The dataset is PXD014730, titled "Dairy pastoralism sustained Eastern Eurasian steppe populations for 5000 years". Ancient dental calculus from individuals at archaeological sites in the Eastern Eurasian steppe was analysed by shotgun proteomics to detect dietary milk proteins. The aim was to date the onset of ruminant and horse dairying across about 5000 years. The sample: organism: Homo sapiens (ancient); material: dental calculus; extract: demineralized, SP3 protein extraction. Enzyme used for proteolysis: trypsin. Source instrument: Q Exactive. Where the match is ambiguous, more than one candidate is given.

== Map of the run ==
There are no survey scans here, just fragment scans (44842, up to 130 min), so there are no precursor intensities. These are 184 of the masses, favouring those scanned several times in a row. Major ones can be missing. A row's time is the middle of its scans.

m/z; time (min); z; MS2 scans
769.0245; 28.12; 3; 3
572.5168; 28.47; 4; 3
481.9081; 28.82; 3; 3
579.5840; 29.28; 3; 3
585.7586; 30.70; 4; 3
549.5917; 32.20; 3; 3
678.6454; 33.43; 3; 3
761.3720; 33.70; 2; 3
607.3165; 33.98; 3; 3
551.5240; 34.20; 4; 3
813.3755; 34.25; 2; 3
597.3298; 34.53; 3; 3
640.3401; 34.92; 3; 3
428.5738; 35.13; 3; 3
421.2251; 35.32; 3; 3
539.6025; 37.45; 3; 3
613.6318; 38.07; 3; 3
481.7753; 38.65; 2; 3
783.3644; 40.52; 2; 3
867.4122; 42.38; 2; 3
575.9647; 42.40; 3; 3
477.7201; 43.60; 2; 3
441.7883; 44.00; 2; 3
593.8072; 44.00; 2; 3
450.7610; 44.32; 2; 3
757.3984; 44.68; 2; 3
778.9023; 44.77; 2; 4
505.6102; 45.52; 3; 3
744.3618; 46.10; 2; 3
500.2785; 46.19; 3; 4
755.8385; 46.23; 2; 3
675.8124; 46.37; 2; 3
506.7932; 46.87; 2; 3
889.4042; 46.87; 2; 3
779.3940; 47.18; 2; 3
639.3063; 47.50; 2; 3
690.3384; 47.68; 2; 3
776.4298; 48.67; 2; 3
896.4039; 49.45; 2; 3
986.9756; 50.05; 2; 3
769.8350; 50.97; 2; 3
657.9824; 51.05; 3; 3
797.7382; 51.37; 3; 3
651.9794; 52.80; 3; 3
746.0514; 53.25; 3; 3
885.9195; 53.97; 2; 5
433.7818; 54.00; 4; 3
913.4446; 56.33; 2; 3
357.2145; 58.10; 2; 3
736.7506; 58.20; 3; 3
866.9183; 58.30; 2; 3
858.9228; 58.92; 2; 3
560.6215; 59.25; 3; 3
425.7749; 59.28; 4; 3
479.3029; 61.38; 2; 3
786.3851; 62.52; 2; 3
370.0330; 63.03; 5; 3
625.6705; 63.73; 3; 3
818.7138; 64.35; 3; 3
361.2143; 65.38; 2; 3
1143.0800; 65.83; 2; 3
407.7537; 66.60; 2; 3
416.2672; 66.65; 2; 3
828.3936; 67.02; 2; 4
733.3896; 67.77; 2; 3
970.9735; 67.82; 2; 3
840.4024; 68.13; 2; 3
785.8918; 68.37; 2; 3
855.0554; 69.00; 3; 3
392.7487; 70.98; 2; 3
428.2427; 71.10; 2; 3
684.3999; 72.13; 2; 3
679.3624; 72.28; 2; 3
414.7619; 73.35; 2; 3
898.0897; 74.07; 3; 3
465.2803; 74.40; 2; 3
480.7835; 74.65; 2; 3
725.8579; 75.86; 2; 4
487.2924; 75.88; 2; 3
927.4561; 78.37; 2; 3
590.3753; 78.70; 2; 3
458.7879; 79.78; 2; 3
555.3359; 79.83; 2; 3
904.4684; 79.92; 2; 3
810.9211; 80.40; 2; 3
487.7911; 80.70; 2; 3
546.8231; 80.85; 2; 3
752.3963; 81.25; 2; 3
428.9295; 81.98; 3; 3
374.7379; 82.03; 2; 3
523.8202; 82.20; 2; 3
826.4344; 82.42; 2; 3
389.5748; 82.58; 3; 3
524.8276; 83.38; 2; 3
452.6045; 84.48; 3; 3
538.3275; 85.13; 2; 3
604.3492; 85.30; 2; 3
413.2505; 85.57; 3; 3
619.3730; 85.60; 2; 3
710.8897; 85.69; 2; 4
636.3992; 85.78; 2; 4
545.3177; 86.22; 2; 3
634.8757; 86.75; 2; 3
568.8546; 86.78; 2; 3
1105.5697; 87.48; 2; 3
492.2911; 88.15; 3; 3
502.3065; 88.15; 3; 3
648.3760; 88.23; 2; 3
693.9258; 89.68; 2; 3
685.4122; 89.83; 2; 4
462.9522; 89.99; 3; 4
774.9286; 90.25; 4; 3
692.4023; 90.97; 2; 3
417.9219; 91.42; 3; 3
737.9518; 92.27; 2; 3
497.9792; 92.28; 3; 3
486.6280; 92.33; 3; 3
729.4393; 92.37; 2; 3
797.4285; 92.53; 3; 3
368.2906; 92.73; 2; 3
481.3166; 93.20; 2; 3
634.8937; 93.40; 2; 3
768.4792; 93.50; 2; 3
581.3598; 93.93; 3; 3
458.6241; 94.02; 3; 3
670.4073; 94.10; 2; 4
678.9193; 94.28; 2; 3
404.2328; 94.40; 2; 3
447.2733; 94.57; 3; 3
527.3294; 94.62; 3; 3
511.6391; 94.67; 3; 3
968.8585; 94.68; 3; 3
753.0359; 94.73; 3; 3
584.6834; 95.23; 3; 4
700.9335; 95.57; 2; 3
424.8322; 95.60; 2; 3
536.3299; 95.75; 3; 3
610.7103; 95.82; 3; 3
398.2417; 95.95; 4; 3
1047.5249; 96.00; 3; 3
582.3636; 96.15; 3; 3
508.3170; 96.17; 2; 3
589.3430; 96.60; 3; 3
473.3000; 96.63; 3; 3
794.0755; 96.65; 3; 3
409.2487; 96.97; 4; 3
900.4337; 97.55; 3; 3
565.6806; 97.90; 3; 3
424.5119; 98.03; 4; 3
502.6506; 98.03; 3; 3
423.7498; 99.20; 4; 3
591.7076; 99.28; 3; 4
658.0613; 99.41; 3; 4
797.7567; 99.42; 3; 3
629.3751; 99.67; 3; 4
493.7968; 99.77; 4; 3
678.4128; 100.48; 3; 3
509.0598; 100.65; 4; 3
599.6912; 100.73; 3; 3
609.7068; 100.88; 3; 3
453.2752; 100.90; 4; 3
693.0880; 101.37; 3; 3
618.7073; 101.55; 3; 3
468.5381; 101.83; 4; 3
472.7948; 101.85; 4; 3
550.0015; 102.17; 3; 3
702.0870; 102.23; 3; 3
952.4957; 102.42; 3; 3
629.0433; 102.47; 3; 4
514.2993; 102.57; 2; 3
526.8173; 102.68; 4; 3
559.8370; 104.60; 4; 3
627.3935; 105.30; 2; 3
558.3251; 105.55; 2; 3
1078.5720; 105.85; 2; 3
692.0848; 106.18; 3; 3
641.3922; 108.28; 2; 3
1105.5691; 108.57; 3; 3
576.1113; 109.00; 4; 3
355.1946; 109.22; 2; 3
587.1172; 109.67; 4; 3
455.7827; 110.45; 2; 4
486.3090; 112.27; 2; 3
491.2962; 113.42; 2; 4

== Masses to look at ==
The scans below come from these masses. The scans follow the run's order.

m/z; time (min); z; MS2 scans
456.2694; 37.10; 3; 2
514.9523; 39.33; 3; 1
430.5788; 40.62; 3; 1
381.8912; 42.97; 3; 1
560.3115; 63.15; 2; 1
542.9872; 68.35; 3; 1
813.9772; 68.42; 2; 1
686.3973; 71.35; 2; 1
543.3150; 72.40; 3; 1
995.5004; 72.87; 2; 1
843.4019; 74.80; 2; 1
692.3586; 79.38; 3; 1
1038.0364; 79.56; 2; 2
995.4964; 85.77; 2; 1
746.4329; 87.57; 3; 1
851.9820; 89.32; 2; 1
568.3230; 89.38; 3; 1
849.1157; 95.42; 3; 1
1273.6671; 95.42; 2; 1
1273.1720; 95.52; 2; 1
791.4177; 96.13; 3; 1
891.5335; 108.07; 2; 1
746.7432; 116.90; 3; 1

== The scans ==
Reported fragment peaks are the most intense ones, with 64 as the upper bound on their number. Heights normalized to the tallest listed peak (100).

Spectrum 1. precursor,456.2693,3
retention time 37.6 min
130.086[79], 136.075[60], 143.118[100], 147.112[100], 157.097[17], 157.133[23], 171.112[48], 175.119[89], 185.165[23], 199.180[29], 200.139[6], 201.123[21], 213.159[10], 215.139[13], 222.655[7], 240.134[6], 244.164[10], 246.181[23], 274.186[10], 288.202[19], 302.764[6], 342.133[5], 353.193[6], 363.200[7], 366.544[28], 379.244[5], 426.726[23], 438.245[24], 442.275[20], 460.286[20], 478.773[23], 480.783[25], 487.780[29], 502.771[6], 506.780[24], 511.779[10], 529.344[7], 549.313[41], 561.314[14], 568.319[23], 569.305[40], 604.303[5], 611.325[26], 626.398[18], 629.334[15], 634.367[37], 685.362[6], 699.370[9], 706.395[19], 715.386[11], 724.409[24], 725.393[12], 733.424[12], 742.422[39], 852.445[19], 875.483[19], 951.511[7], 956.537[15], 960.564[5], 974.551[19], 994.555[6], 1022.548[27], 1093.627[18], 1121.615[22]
Candidate sequences:
* VGLHARPAATFVK | 99%
Fragment ions: y1-NH3 = 130.086, y1 = 147.112, b2 = 157.097, internal PAA = 240.134, y2 = 246.181, y10+++ = 366.544, b10-H2O++ = 478.773, y9++ = 480.783, b10++ = 487.780, y10++ = 549.313, b11++ = 561.314, y7 = 733.424, b10-H2O = 956.537, y9 = 960.564, b10 = 974.551, a11 = 1093.627, b11 = 1121.615

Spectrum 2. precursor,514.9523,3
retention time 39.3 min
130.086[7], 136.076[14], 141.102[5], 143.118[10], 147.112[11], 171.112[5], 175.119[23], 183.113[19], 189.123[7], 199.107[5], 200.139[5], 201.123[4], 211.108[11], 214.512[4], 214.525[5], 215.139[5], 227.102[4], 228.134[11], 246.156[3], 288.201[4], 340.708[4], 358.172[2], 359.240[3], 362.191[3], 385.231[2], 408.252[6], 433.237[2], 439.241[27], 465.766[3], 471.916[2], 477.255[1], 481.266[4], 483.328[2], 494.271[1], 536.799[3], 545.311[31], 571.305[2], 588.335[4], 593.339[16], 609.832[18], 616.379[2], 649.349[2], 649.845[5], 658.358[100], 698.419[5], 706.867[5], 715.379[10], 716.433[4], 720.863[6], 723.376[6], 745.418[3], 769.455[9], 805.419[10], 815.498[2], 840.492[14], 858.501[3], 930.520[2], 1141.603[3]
Candidate sequences:
* LNPEKRPN(deam)SFLAR | 98%
Fragment ions: y1 = 175.119, internal PE-CO = 199.107, a2 = 200.139, b2-NH3 = 211.108, internal PE = 227.102, b2 = 228.134, y2 = 246.156, y3 = 359.240, y11+++ = 439.241, y12+++ = 477.255, y8++ = 481.266, y9-NH3++ = 536.799, y9++ = 545.311, y5 = 593.339, y10++ = 609.832, b11++ = 649.349, y11-NH3++ = 649.845, y11++ = 658.358, y12-NH3++ = 706.867, y12++ = 715.379, internal PEKRPN(deam) = 723.376, y7 = 805.419

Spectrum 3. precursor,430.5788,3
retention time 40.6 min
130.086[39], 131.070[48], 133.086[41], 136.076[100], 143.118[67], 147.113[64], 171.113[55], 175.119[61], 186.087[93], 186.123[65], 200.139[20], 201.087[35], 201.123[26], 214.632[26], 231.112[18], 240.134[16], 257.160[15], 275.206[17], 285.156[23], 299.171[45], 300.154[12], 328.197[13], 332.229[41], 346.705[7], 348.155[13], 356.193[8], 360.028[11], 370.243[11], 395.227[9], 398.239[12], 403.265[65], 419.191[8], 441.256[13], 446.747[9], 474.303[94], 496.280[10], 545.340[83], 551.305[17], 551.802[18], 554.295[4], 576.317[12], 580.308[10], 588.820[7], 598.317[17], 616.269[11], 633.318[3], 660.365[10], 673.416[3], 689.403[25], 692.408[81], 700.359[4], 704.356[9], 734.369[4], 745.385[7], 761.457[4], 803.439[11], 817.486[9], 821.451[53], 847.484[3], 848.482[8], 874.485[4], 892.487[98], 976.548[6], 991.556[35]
Candidate sequences: no reliable match

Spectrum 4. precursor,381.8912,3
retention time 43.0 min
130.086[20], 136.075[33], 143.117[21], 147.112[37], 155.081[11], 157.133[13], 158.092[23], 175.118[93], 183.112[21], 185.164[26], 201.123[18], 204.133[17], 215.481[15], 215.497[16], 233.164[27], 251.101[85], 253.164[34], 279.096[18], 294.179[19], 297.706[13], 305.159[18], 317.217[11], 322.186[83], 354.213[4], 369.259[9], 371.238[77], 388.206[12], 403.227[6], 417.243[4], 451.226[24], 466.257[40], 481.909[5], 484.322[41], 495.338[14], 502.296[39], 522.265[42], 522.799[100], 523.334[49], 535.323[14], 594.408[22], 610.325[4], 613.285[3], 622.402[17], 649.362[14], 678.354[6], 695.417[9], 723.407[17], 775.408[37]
Candidate sequences:
* VLRPGVAEFR | 99%
Fragment ions: internal PG = 155.081, y1-NH3 = 158.092, y1 = 175.118, a2 = 185.164, b5-H2O++ = 253.164, y2-NH3 = 305.159, y2 = 322.186, b3 = 369.259, y7++ = 388.206, b8-NH3++ = 403.227, y3 = 451.226, y8++ = 466.257, a5 = 495.338, y4 = 522.265, y9++ = 522.799, b5 = 523.334, a6 = 594.408, b6 = 622.402, y6 = 678.354, y7 = 775.408

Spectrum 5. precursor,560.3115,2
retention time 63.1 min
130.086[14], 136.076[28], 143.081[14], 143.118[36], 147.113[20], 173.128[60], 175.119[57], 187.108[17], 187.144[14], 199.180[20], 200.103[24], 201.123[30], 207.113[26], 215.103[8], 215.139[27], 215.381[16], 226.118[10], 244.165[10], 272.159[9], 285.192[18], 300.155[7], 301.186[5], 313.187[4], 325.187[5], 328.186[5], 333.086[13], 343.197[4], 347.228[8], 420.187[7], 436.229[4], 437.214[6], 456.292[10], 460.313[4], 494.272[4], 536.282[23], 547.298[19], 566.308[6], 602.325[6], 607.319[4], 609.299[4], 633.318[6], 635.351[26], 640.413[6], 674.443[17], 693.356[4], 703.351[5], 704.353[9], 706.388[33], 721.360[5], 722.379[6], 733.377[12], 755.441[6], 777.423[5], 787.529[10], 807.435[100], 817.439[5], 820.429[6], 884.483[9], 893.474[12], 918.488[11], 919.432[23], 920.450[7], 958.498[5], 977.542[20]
Candidate sequences:
* AAGITAVVFDR | 99%
Fragment ions: b2 = 143.081, y1 = 175.119, b3 = 200.103, internal GIT = 272.159, a4 = 285.192, b4 = 313.187, internal AGIT = 343.197, y3-NH3 = 420.187, y3 = 437.214, y4 = 536.282, y5 = 635.351, y6 = 706.388, y7 = 807.435, y9 = 977.542

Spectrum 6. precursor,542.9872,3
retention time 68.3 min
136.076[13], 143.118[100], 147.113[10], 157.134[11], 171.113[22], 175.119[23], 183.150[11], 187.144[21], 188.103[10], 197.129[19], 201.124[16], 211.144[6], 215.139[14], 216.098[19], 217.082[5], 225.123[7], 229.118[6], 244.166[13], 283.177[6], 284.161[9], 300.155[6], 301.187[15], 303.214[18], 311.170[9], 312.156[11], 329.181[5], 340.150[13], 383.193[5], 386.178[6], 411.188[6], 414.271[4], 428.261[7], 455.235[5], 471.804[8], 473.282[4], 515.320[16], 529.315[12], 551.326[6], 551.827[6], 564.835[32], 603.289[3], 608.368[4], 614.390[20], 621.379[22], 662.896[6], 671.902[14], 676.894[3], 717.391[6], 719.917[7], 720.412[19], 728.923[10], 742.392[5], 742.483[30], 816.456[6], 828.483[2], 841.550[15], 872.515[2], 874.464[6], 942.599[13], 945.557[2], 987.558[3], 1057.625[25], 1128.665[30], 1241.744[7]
Candidate sequences:
* GLNTLADTVKVTLGPK | 99%
Fragment ions: a2 = 143.118, y1 = 147.113, b2 = 171.113, internal TL-CO = 187.144, internal NT-CO = 188.103, internal TL-H2O = 197.129, internal TV = 201.124, internal TL = 215.139, internal NT = 216.098, internal DT = 217.082, y2 = 244.166, y3-H2O = 283.177, y3-NH3 = 284.161, internal LAD = 300.155, y3 = 301.187, internal LNT-H2O = 311.170, internal LNT = 329.181, y4 = 414.271, y9++ = 471.804, y5 = 515.320, y10++ = 529.315, y11++ = 564.835, y6 = 614.390, y12++ = 621.379, y13-H2O++ = 662.896, y13++ = 671.902, y14-H2O++ = 719.917, y14-NH3++ = 720.412, y14++ = 728.923, y7 = 742.483, y8 = 841.550, y9 = 942.599, y10 = 1057.625, y11 = 1128.665, y12 = 1241.744

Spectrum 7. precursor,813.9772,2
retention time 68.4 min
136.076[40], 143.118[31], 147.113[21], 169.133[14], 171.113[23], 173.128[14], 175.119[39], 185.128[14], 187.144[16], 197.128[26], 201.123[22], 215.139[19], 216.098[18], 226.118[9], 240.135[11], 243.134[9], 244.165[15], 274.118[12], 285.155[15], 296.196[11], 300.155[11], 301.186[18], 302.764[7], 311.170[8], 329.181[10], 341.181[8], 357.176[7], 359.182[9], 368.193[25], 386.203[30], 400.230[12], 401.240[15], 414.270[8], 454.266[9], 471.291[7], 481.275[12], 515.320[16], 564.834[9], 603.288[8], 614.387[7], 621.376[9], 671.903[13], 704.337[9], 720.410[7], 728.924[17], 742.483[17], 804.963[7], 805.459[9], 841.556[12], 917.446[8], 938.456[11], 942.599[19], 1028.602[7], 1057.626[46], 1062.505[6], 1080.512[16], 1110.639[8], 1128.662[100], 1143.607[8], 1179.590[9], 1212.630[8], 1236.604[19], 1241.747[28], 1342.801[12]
The same neutral mass as scan 6, at another charge and at about the same time. The peaks in common include that scan's y9, y10, y11, y11++, y12, y12++, y13++ and y14++.
Candidate sequences:
* GLNTLADTVKVTLGPK | 99%
Fragment ions: a2 = 143.118, y1 = 147.113, b2 = 171.113, internal TV-CO = 173.128, internal LA = 185.128, internal TL-CO = 187.144, internal TL-H2O = 197.128, internal TV = 201.123, internal TL = 215.139, internal NT = 216.098, y2 = 244.165, b3 = 285.155, internal LAD = 300.155, y3 = 301.186, internal LNT-H2O = 311.170, internal LNT = 329.181, b4-H2O = 368.193, b4 = 386.203, y4 = 414.270, b5-H2O = 481.275, y5 = 515.320, y11++ = 564.834, y6 = 614.387, y12++ = 621.376, y13++ = 671.903, y14-NH3++ = 720.410, y14++ = 728.924, y7 = 742.483, precursor-H2O++ = 804.963, precursor-NH3++ = 805.459, y8 = 841.556, y9 = 942.599, y10 = 1057.626, y11 = 1128.662, y12 = 1241.747, y13 = 1342.801

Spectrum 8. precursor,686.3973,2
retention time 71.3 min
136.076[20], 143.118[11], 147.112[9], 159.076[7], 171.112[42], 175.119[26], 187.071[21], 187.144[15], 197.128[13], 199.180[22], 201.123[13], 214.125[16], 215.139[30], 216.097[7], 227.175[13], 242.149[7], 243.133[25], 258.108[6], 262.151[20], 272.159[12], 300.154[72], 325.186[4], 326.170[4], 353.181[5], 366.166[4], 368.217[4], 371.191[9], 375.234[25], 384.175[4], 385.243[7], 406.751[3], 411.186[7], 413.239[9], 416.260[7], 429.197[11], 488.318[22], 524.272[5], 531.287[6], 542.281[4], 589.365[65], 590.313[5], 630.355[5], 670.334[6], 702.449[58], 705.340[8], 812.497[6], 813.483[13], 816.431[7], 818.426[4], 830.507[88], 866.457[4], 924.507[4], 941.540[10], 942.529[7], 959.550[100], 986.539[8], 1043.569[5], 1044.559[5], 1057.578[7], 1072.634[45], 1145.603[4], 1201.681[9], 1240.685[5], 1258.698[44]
Candidate sequences:
* IGELEQLTIISR | 99%
Fragment ions: a2 = 143.118, internal GE-CO = 159.076, b2 = 171.112, y1 = 175.119, internal GE = 187.071, internal LT-CO = 187.144, internal LT-H2O = 197.128, internal II-CO = 199.180, internal IS = 201.123, internal LT = 215.139, internal II = 227.175, internal QL = 242.149, internal EL = 243.133, internal EQ = 258.108, y2 = 262.151, a3 = 272.159, b3 = 300.154, internal LEQ-H2O = 353.181, internal LEQ = 371.191, y3 = 375.234, a4 = 385.243, y7-H2O++ = 406.751, b4 = 413.239, internal GELE = 429.197, y4 = 488.318, b5-H2O = 524.272, b5 = 542.281, y5 = 589.365, b6 = 670.334, y6 = 702.449, y7-H2O = 812.497, y7-NH3 = 813.483, y7 = 830.507, b8-H2O = 866.457, y8-H2O = 941.540, y8-NH3 = 942.529, y8 = 959.550, y9 = 1072.634, y10 = 1201.681, y11-H2O = 1240.685, y11 = 1258.698

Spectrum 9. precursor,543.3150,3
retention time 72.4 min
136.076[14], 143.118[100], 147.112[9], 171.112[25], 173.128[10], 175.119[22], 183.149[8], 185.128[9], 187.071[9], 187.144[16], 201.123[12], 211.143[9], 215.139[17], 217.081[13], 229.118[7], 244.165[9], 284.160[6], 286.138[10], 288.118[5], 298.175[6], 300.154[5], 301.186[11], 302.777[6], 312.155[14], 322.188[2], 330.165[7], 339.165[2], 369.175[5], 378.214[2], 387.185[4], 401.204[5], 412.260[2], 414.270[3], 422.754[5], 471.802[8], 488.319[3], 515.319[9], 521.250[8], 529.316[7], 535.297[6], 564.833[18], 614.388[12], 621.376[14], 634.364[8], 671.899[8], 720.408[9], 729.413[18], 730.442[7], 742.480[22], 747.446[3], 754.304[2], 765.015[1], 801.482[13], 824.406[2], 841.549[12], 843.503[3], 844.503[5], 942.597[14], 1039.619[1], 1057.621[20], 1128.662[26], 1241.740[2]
Against scan 7, this peptide measures about 0.98 Da heavier. Recurring here: that scan's y8, y9, y10, y11, y11++, y12, y12++ and y13++. Shifted by that mass, divided by the ion's charge: scan 7's b3 to 286.138, b4 to 387.185, y14++ to 729.413.
Candidate sequences:
* GLN(deam)TLADTVKVTLGPK | 99%
Fragment ions: a2 = 143.118, y1 = 147.112, b2 = 171.112, internal TV-CO = 173.128, internal LA = 185.128, internal AD = 187.071, internal TL-CO = 187.144, internal TV = 201.123, internal TL = 215.139, internal N(deam)T = 217.081, internal LN(deam) = 229.118, y2 = 244.165, y3-NH3 = 284.160, b3 = 286.138, internal ADT = 288.118, internal LAD = 300.154, y3 = 301.186, internal LN(deam)T-H2O = 312.155, internal LN(deam)T = 330.165, b4-H2O = 369.175, b4 = 387.185, internal N(deam)TLA = 401.204, y4 = 414.270, y9++ = 471.802, y5 = 515.319, y10++ = 529.316, y11++ = 564.833, y6 = 614.388, y12++ = 621.376, y13++ = 671.899, y14-H2O++ = 720.408, y14++ = 729.413, y7 = 742.480, y8 = 841.549, y9 = 942.597, y10-H2O = 1039.619, y10 = 1057.621, y11 = 1128.662, y12 = 1241.740

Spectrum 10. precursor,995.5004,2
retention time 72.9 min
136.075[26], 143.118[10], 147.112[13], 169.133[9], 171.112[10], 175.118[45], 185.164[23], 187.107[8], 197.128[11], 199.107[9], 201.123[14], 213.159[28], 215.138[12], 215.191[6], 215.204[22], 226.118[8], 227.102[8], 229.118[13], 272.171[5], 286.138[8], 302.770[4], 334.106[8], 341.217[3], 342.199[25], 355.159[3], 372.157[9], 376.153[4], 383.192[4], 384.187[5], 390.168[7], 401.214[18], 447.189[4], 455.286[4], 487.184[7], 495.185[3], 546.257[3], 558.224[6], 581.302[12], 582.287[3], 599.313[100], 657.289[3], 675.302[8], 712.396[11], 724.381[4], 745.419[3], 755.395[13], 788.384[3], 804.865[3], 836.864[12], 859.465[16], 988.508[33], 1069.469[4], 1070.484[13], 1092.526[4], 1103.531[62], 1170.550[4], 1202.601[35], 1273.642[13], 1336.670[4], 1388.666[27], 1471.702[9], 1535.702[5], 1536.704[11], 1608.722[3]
Candidate sequences:
* IVELM(ox)DAVDEFIPTPER | 99%
Fragment ions: internal AV-CO = 143.118, internal AV = 171.112, y1 = 175.118, a2 = 185.164, internal PT = 199.107, internal VE-CO = 201.123, b2 = 213.159, internal PE = 227.102, internal VE = 229.118, internal DAV = 286.138, internal M(ox)DA = 334.106, b3 = 342.199, internal ELM(ox)-H2O = 372.157, internal LM(ox)D = 376.153, y3-NH3 = 384.187, internal ELM(ox) = 390.168, y3 = 401.214, internal LM(ox)DA = 447.189, b4 = 455.286, y5-H2O = 581.302, y5-NH3 = 582.287, y5 = 599.313, y6 = 712.396, b7-CH4SO = 724.381, b7 = 788.384, y7 = 859.465, y8 = 988.508, y9 = 1103.531, y10 = 1202.601, y11 = 1273.642, y12 = 1388.666, y13-CH4SO = 1471.702, y13 = 1535.702

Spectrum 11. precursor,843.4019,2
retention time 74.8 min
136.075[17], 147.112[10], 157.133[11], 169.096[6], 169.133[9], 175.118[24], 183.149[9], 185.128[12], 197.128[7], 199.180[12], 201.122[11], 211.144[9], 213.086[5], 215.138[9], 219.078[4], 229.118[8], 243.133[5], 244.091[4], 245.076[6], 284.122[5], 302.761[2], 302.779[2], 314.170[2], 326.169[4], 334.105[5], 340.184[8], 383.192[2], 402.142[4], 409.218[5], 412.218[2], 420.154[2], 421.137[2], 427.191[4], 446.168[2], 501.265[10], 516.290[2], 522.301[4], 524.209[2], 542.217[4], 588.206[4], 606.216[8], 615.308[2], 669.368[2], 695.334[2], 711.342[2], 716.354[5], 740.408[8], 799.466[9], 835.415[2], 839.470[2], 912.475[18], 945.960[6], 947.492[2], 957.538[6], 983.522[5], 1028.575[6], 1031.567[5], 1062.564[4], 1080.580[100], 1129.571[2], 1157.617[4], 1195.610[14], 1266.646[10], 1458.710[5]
Candidate sequences:
* SGGSMADPGSVAFLFSR | 99%
Fragment ions: y1 = 175.118, internal DP = 213.086, internal SM = 219.078, internal ADP = 284.122, b5-H2O = 402.142, y3 = 409.218, internal PGSVA = 412.218, b5 = 420.154, y4 = 522.301, b7-H2O = 588.206, b7 = 606.216, y5 = 669.368, y6 = 740.408, y7 = 839.470, y9 = 983.522, y10-H2O = 1062.564, y10 = 1080.580, y11 = 1195.610, y12 = 1266.646

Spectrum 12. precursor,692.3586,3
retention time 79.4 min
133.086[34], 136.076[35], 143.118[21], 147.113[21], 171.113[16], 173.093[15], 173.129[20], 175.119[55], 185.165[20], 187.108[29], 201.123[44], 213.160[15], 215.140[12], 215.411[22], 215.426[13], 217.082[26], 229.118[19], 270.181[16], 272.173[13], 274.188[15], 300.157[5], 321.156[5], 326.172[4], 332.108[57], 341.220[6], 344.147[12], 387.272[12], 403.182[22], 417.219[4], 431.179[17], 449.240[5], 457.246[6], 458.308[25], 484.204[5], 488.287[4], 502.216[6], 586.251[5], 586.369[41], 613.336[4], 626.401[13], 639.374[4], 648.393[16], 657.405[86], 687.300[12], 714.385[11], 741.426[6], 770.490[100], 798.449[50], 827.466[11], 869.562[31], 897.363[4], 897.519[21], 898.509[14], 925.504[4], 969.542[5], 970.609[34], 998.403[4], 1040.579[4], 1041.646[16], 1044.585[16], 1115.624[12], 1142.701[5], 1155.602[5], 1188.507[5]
Candidate sequences:
* TDDVAGDGTTTATVLAQALVR | 99%
Fragment ions: internal VA-CO = 143.118, internal VA = 171.113, internal TA = 173.093, internal TV-CO = 173.129, y1 = 175.119, internal VL-CO = 185.165, internal TV = 201.123, internal VL = 213.160, b2 = 217.082, y2 = 274.188, b3 = 332.108, y3 = 387.272, a4 = 403.182, b4 = 431.179, y4 = 458.308, b5-H2O = 484.204, b5 = 502.216, y5 = 586.369, y6 = 657.405, y7 = 770.490, y8 = 869.562, y9 = 970.609, y10 = 1041.646, y11 = 1142.701, b13-H2O = 1188.507

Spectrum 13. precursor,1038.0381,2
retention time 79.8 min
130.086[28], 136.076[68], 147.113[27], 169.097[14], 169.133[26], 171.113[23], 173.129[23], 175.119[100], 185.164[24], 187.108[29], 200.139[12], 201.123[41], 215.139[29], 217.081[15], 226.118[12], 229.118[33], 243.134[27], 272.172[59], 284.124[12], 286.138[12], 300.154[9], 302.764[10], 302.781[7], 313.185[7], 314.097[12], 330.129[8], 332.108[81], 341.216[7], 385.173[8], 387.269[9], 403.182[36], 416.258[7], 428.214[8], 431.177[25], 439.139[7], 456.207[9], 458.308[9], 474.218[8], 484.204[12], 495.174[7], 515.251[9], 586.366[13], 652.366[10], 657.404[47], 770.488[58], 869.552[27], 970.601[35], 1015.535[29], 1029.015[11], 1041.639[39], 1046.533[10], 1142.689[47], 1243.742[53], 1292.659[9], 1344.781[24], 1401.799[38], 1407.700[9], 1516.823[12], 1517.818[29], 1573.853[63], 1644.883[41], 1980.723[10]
The same neutral mass as scan 12, at another charge and at about the same time. The peaks in common include scan 12's y4, y5, y6, y7, y8, y9, y10 and y11.
Candidate sequences:
* TDDVAGDGTTTATVLAQALVR | 99%
Fragment ions: internal VA = 171.113, internal TV-CO = 173.129, y1 = 175.119, internal TV = 201.123, b2 = 217.081, internal DVA = 286.138, internal LAQ = 313.185, b3-H2O = 314.097, internal DDV = 330.129, b3 = 332.108, y3 = 387.269, a4 = 403.182, b4 = 431.177, y4 = 458.308, b5-H2O = 484.204, y5 = 586.366, y6 = 657.404, y7 = 770.488, y8 = 869.552, y9 = 970.601, y10 = 1041.639, y11 = 1142.689, y12 = 1243.742, y13 = 1344.781, y14 = 1401.799, y15 = 1516.823, y16 = 1573.853, y17 = 1644.883

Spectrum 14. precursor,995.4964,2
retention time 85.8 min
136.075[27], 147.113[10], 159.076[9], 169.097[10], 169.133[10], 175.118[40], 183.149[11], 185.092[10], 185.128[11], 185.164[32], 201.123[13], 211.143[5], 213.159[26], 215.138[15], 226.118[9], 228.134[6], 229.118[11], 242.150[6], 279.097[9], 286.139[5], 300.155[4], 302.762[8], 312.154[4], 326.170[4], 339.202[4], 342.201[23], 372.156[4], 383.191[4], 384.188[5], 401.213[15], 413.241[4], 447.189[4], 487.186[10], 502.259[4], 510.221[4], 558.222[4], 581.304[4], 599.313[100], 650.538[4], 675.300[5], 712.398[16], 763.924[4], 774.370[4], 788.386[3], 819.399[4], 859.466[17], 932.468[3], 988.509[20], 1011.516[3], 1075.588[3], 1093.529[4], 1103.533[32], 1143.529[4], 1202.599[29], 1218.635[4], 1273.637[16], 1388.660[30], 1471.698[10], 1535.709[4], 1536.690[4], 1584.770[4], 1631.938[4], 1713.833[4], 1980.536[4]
The same precursor as scan 10, but 13 min later. The peaks in common include that scan's y6, y7, y8, y9, y10, y11, y12 and y13.
Candidate sequences:
* IVELM(ox)DAVDEFIPTPER | 99%
Fragment ions: y1 = 175.118, internal IP-CO = 183.149, a2 = 185.164, internal VE-CO = 201.123, internal IP = 211.143, b2 = 213.159, internal VE = 229.118, internal DAV = 286.139, b3 = 342.201, y3-NH3 = 384.188, y3 = 401.213, internal LM(ox)DA = 447.189, y4 = 502.259, y5-H2O = 581.304, y5 = 599.313, y6 = 712.398, b7 = 788.386, y7 = 859.466, y8 = 988.509, y9 = 1103.533, y10 = 1202.599, y11 = 1273.637, y12 = 1388.660, y13-CH4SO = 1471.698, y13 = 1535.709, y15-CH4SO = 1713.833

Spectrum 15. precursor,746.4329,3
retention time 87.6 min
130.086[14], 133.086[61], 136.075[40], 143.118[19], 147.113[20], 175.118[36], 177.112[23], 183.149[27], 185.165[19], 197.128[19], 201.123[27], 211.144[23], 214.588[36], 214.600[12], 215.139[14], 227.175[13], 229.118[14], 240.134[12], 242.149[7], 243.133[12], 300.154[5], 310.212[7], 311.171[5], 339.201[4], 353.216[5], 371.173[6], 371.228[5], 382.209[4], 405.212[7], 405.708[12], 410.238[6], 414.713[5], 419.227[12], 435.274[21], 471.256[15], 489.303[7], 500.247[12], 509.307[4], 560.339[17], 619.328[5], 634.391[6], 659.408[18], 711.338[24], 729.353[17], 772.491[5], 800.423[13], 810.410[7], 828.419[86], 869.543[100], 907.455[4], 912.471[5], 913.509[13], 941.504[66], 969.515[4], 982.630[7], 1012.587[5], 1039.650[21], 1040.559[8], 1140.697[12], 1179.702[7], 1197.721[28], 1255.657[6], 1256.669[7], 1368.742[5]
Candidate sequences: not identified

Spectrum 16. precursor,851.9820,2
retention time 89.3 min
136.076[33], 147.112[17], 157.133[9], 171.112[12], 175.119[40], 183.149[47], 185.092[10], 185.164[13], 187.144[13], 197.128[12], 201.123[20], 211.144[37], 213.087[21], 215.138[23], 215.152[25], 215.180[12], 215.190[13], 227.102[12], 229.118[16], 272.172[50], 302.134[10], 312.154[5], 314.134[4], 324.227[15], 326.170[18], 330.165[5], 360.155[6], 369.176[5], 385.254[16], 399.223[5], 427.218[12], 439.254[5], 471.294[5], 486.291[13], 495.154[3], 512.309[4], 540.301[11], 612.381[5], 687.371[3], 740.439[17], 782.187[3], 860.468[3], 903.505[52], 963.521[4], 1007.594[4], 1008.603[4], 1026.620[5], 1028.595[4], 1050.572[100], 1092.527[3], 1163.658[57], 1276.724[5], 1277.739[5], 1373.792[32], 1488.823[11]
Candidate sequences:
* ITDPILFYQQVIPR | 99%
Fragment ions: immonium Y = 136.076, y1 = 175.119, internal PI-CO = 183.149, internal DP-CO = 185.092, a2 = 187.144, b2-H2O = 197.128, internal PI = 211.144, internal DP = 213.087, b2 = 215.138, y2 = 272.172, b3-H2O = 312.154, internal TDP = 314.134, internal PIL = 324.227, internal DPI = 326.170, b3 = 330.165, y3 = 385.254, a4 = 399.223, b4 = 427.218, internal DPIL = 439.254, internal PILF = 471.294, a5 = 512.309, b5 = 540.301, y5 = 612.381, y6 = 740.439, y7 = 903.505, b8 = 963.521, y8 = 1050.572, y9 = 1163.658, y11 = 1373.792, y12 = 1488.823

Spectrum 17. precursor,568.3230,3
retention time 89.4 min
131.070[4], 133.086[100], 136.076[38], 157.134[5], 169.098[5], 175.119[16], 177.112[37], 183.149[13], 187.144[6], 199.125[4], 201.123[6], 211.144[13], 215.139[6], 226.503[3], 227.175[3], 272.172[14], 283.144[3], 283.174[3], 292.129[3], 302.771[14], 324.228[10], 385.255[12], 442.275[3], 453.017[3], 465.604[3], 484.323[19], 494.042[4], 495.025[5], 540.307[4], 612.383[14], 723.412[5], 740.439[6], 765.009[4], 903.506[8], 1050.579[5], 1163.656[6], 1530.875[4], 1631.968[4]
The same neutral mass as scan 16, in a different charge state and at about the same time. Recurring here: that scan's y1, y2, y3, y5, y6, y7, y8 and y9.
Candidate sequences:
* ITDPILFYQQVIPR | 99%
Fragment ions: immonium Y = 136.076, y1 = 175.119, a2 = 187.144, b2 = 215.139, y2 = 272.172, internal PIL = 324.228, y3 = 385.255, y4 = 484.323, b5 = 540.307, y5 = 612.383, y6-NH3 = 723.412, y6 = 740.439, y7 = 903.506, y8 = 1050.579, y9 = 1163.656

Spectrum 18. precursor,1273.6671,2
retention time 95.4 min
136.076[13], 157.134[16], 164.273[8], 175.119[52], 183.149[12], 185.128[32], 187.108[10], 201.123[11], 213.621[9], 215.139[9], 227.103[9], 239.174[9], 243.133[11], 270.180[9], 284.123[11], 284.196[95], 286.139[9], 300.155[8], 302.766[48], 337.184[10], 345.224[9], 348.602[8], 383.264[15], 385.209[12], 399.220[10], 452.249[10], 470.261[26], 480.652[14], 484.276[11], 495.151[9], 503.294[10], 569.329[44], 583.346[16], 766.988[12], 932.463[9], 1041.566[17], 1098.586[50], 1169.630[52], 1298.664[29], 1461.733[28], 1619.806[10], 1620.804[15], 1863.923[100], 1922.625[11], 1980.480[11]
Candidate sequences:
* ALVVADLPFGTYEAGPAQALESAVR with an M+1 precursor | 99%
Fragment ions: immonium Y = 136.076, a2 = 157.134, y1 = 175.119, b2 = 185.128, internal LE-CO = 215.139, internal LE = 243.133, internal VVA = 270.180, b3 = 284.196, internal VAD = 286.139, internal ADL = 300.155, y3 = 345.224, b4 = 383.264, internal VVAD = 385.209, internal VADL = 399.220, b6 = 569.329, y18++ = 932.463, y10 = 1041.566, y11 = 1098.586, y12 = 1169.630, y13 = 1298.664, y14 = 1461.733, y16 = 1619.806, y16 M+1 = 1620.804, y18 = 1863.923

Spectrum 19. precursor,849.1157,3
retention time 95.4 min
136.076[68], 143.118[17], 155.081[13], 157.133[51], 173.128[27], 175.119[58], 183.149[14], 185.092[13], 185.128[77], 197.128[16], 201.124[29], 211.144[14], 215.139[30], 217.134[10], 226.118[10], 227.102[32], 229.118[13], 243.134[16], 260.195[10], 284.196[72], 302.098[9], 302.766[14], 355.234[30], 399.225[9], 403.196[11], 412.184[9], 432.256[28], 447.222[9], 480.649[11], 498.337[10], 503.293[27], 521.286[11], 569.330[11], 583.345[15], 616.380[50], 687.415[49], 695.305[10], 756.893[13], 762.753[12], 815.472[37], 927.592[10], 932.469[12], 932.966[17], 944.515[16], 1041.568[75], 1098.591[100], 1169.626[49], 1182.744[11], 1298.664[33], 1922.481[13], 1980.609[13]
Candidate sequences:
* ALVVADLPFGTYEAGPAQALESAVR | 90%
Fragment ions: immonium Y = 136.076, internal GP = 155.081, a2 = 157.133, y1 = 175.119, internal LP-CO = 183.149, b2 = 185.128, internal DL-CO = 201.124, internal LP = 211.144, internal LE-CO = 215.139, internal AGP = 226.118, internal DL = 229.118, internal LE = 243.134, b3 = 284.196, internal VADL = 399.225, internal PFGT = 403.196, y4 = 432.256, y10++ = 521.286, b6 = 569.330, internal PFGTYE = 695.305, y18++ = 932.469, y18++ M+1 = 932.966, y9 = 944.515, y10 = 1041.568, y11 = 1098.591, y12 = 1169.626, y13 = 1298.664

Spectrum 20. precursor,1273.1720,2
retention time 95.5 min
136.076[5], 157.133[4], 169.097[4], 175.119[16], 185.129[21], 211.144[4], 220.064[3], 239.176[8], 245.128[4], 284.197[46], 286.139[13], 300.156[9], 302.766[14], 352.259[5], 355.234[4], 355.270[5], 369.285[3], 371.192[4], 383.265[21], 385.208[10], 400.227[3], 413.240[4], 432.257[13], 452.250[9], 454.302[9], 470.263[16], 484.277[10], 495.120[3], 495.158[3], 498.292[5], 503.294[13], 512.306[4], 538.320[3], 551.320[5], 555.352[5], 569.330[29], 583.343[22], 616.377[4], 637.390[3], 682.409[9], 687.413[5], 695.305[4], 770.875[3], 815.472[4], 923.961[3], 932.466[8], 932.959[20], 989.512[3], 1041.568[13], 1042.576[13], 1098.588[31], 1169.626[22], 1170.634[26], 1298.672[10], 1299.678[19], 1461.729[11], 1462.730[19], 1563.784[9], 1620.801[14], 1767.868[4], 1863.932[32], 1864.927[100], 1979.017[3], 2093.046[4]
Same neutral mass as scan 19, in a different charge state and at about the same time. Shared peaks include scan 19's b6, y1, y4, y10, y11, y12, y13 and y18++.
Candidate sequences:
* ALVVADLPFGTYEAGPAQALESAVR | 99%
Fragment ions: immonium Y = 136.076, a2 = 157.133, internal PA = 169.097, y1 = 175.119, b2 = 185.129, internal LP = 211.144, internal PF = 245.128, b3 = 284.197, internal VAD = 286.139, internal ADL = 300.156, a4 = 355.270, b4 = 383.265, internal VVAD = 385.208, y4 = 432.257, b5 = 454.302, b6-H2O = 551.320, b6 = 569.330, b7 = 682.409, internal PFGTYE = 695.305, y18++ = 932.466, y10 = 1041.568, y10 M+1 = 1042.576, y11 = 1098.588, y12 = 1169.626, y12 M+1 = 1170.634, y13 = 1298.672, y14 = 1461.729, y14 M+1 = 1462.730, y18 = 1863.932

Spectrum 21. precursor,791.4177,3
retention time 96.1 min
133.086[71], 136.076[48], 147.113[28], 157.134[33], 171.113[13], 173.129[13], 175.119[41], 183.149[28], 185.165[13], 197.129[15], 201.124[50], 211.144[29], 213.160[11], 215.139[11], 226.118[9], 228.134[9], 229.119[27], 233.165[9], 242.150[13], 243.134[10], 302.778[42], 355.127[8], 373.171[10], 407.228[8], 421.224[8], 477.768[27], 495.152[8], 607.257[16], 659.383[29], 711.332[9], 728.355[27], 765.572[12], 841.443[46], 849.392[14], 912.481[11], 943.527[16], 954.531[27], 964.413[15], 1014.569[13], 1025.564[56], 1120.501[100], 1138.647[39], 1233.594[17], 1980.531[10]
Candidate sequences:
* NKELQDIIAILGVDELSEEDK with an M+1 precursor | 99%
Fragment ions: y1 = 147.113, internal LG = 171.113, internal LS-CO = 173.129, internal LS = 201.124, internal EL-CO = 215.139, b2-NH3 = 226.118, internal DI = 229.119, internal LQ = 242.150, internal EL = 243.134, y3-H2O = 373.171, b7++ = 421.224, b8++ = 477.768, y5 = 607.257, b6-NH3 = 711.332, b6 = 728.355, b7 = 841.443, y7 = 849.392, b8 = 954.531, y8 = 964.413, b9 = 1025.564, y10 = 1120.501, b10 = 1138.647, y11 = 1233.594

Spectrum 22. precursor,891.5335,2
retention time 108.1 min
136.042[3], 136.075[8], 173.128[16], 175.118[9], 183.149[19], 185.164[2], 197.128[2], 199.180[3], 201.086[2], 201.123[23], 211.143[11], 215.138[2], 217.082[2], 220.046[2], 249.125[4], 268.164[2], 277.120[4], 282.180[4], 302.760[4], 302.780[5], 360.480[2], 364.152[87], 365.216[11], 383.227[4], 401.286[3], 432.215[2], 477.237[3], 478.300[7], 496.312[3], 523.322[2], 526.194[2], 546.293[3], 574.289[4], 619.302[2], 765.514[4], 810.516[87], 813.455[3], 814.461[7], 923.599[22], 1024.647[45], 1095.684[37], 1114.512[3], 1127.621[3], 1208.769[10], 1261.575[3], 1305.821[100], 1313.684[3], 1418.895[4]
Candidate sequences:
* SLM(diox)LPIATLPAAGLLLR | 90%
Fragment ions: a2 = 173.128, y1 = 175.118, internal LP-CO = 183.149, internal TL-H2O = 197.128, b2 = 201.123, internal LP = 211.143, internal TL = 215.138, internal LM(diox)-CO = 249.125, internal LM(diox) = 277.120, internal PIA = 282.180, b3 = 364.152, internal PIAT = 383.227, y3 = 401.286, b4 = 477.237, internal PIATL = 496.312, internal PAAGLL = 523.322, a5 = 546.293, b5 = 574.289, y8 = 810.516, y9 = 923.599, y10 = 1024.647, y11 = 1095.684, y12 = 1208.769, y13 = 1305.821, y14 = 1418.895

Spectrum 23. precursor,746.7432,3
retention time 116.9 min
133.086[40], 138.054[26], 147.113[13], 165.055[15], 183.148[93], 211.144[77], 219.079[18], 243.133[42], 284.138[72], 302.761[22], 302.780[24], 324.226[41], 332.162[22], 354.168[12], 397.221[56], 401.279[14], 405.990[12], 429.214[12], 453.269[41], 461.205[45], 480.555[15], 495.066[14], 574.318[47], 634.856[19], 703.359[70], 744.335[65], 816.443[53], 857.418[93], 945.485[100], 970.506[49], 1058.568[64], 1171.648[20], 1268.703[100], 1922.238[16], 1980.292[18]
Candidate sequences:
* AM(ox)LEPWIIPLLEIEAEQVK | 99%
Fragment ions: y1 = 147.113, internal IP-CO = 183.148, internal IP = 211.144, b2 = 219.079, internal LE = 243.133, internal PW = 284.138, internal IIP = 324.226, b3 = 332.162, internal PWI = 397.221, internal PLLE = 453.269, b4 = 461.205, y5 = 574.318, y11++ = 634.856, y6 = 703.359, b6 = 744.335, y7 = 816.443, b7 = 857.418, y8 = 945.485, b8 = 970.506, y9 = 1058.568, y10 = 1171.648, y11 = 1268.703

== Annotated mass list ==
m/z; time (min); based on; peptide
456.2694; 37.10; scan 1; VGLHARPAATFVK
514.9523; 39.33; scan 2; LNPEKRPN(deam)SFLAR
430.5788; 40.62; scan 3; unassigned
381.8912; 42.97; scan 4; VLRPGVAEFR
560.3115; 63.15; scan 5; AAGITAVVFDR
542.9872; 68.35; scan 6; GLNTLADTVKVTLGPK
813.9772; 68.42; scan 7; GLNTLADTVKVTLGPK
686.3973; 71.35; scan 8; IGELEQLTIISR
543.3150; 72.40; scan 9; GLN(deam)TLADTVKVTLGPK
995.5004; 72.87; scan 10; IVELM(ox)DAVDEFIPTPER
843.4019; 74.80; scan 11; SGGSMADPGSVAFLFSR
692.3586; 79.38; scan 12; TDDVAGDGTTTATVLAQALVR
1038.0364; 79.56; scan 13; TDDVAGDGTTTATVLAQALVR
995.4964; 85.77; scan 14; IVELM(ox)DAVDEFIPTPER
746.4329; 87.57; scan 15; unassigned
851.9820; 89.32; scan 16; ITDPILFYQQVIPR
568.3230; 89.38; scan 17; ITDPILFYQQVIPR
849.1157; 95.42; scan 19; ALVVADLPFGTYEAGPAQALESAVR
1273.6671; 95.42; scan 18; ALVVADLPFGTYEAGPAQALESAVR with an M+1 precursor
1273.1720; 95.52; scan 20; ALVVADLPFGTYEAGPAQALESAVR
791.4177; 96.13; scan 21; NKELQDIIAILGVDELSEEDK with an M+1 precursor
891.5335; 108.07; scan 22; SLM(diox)LPIATLPAAGLLLR
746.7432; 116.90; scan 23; AM(ox)LEPWIIPLLEIEAEQVK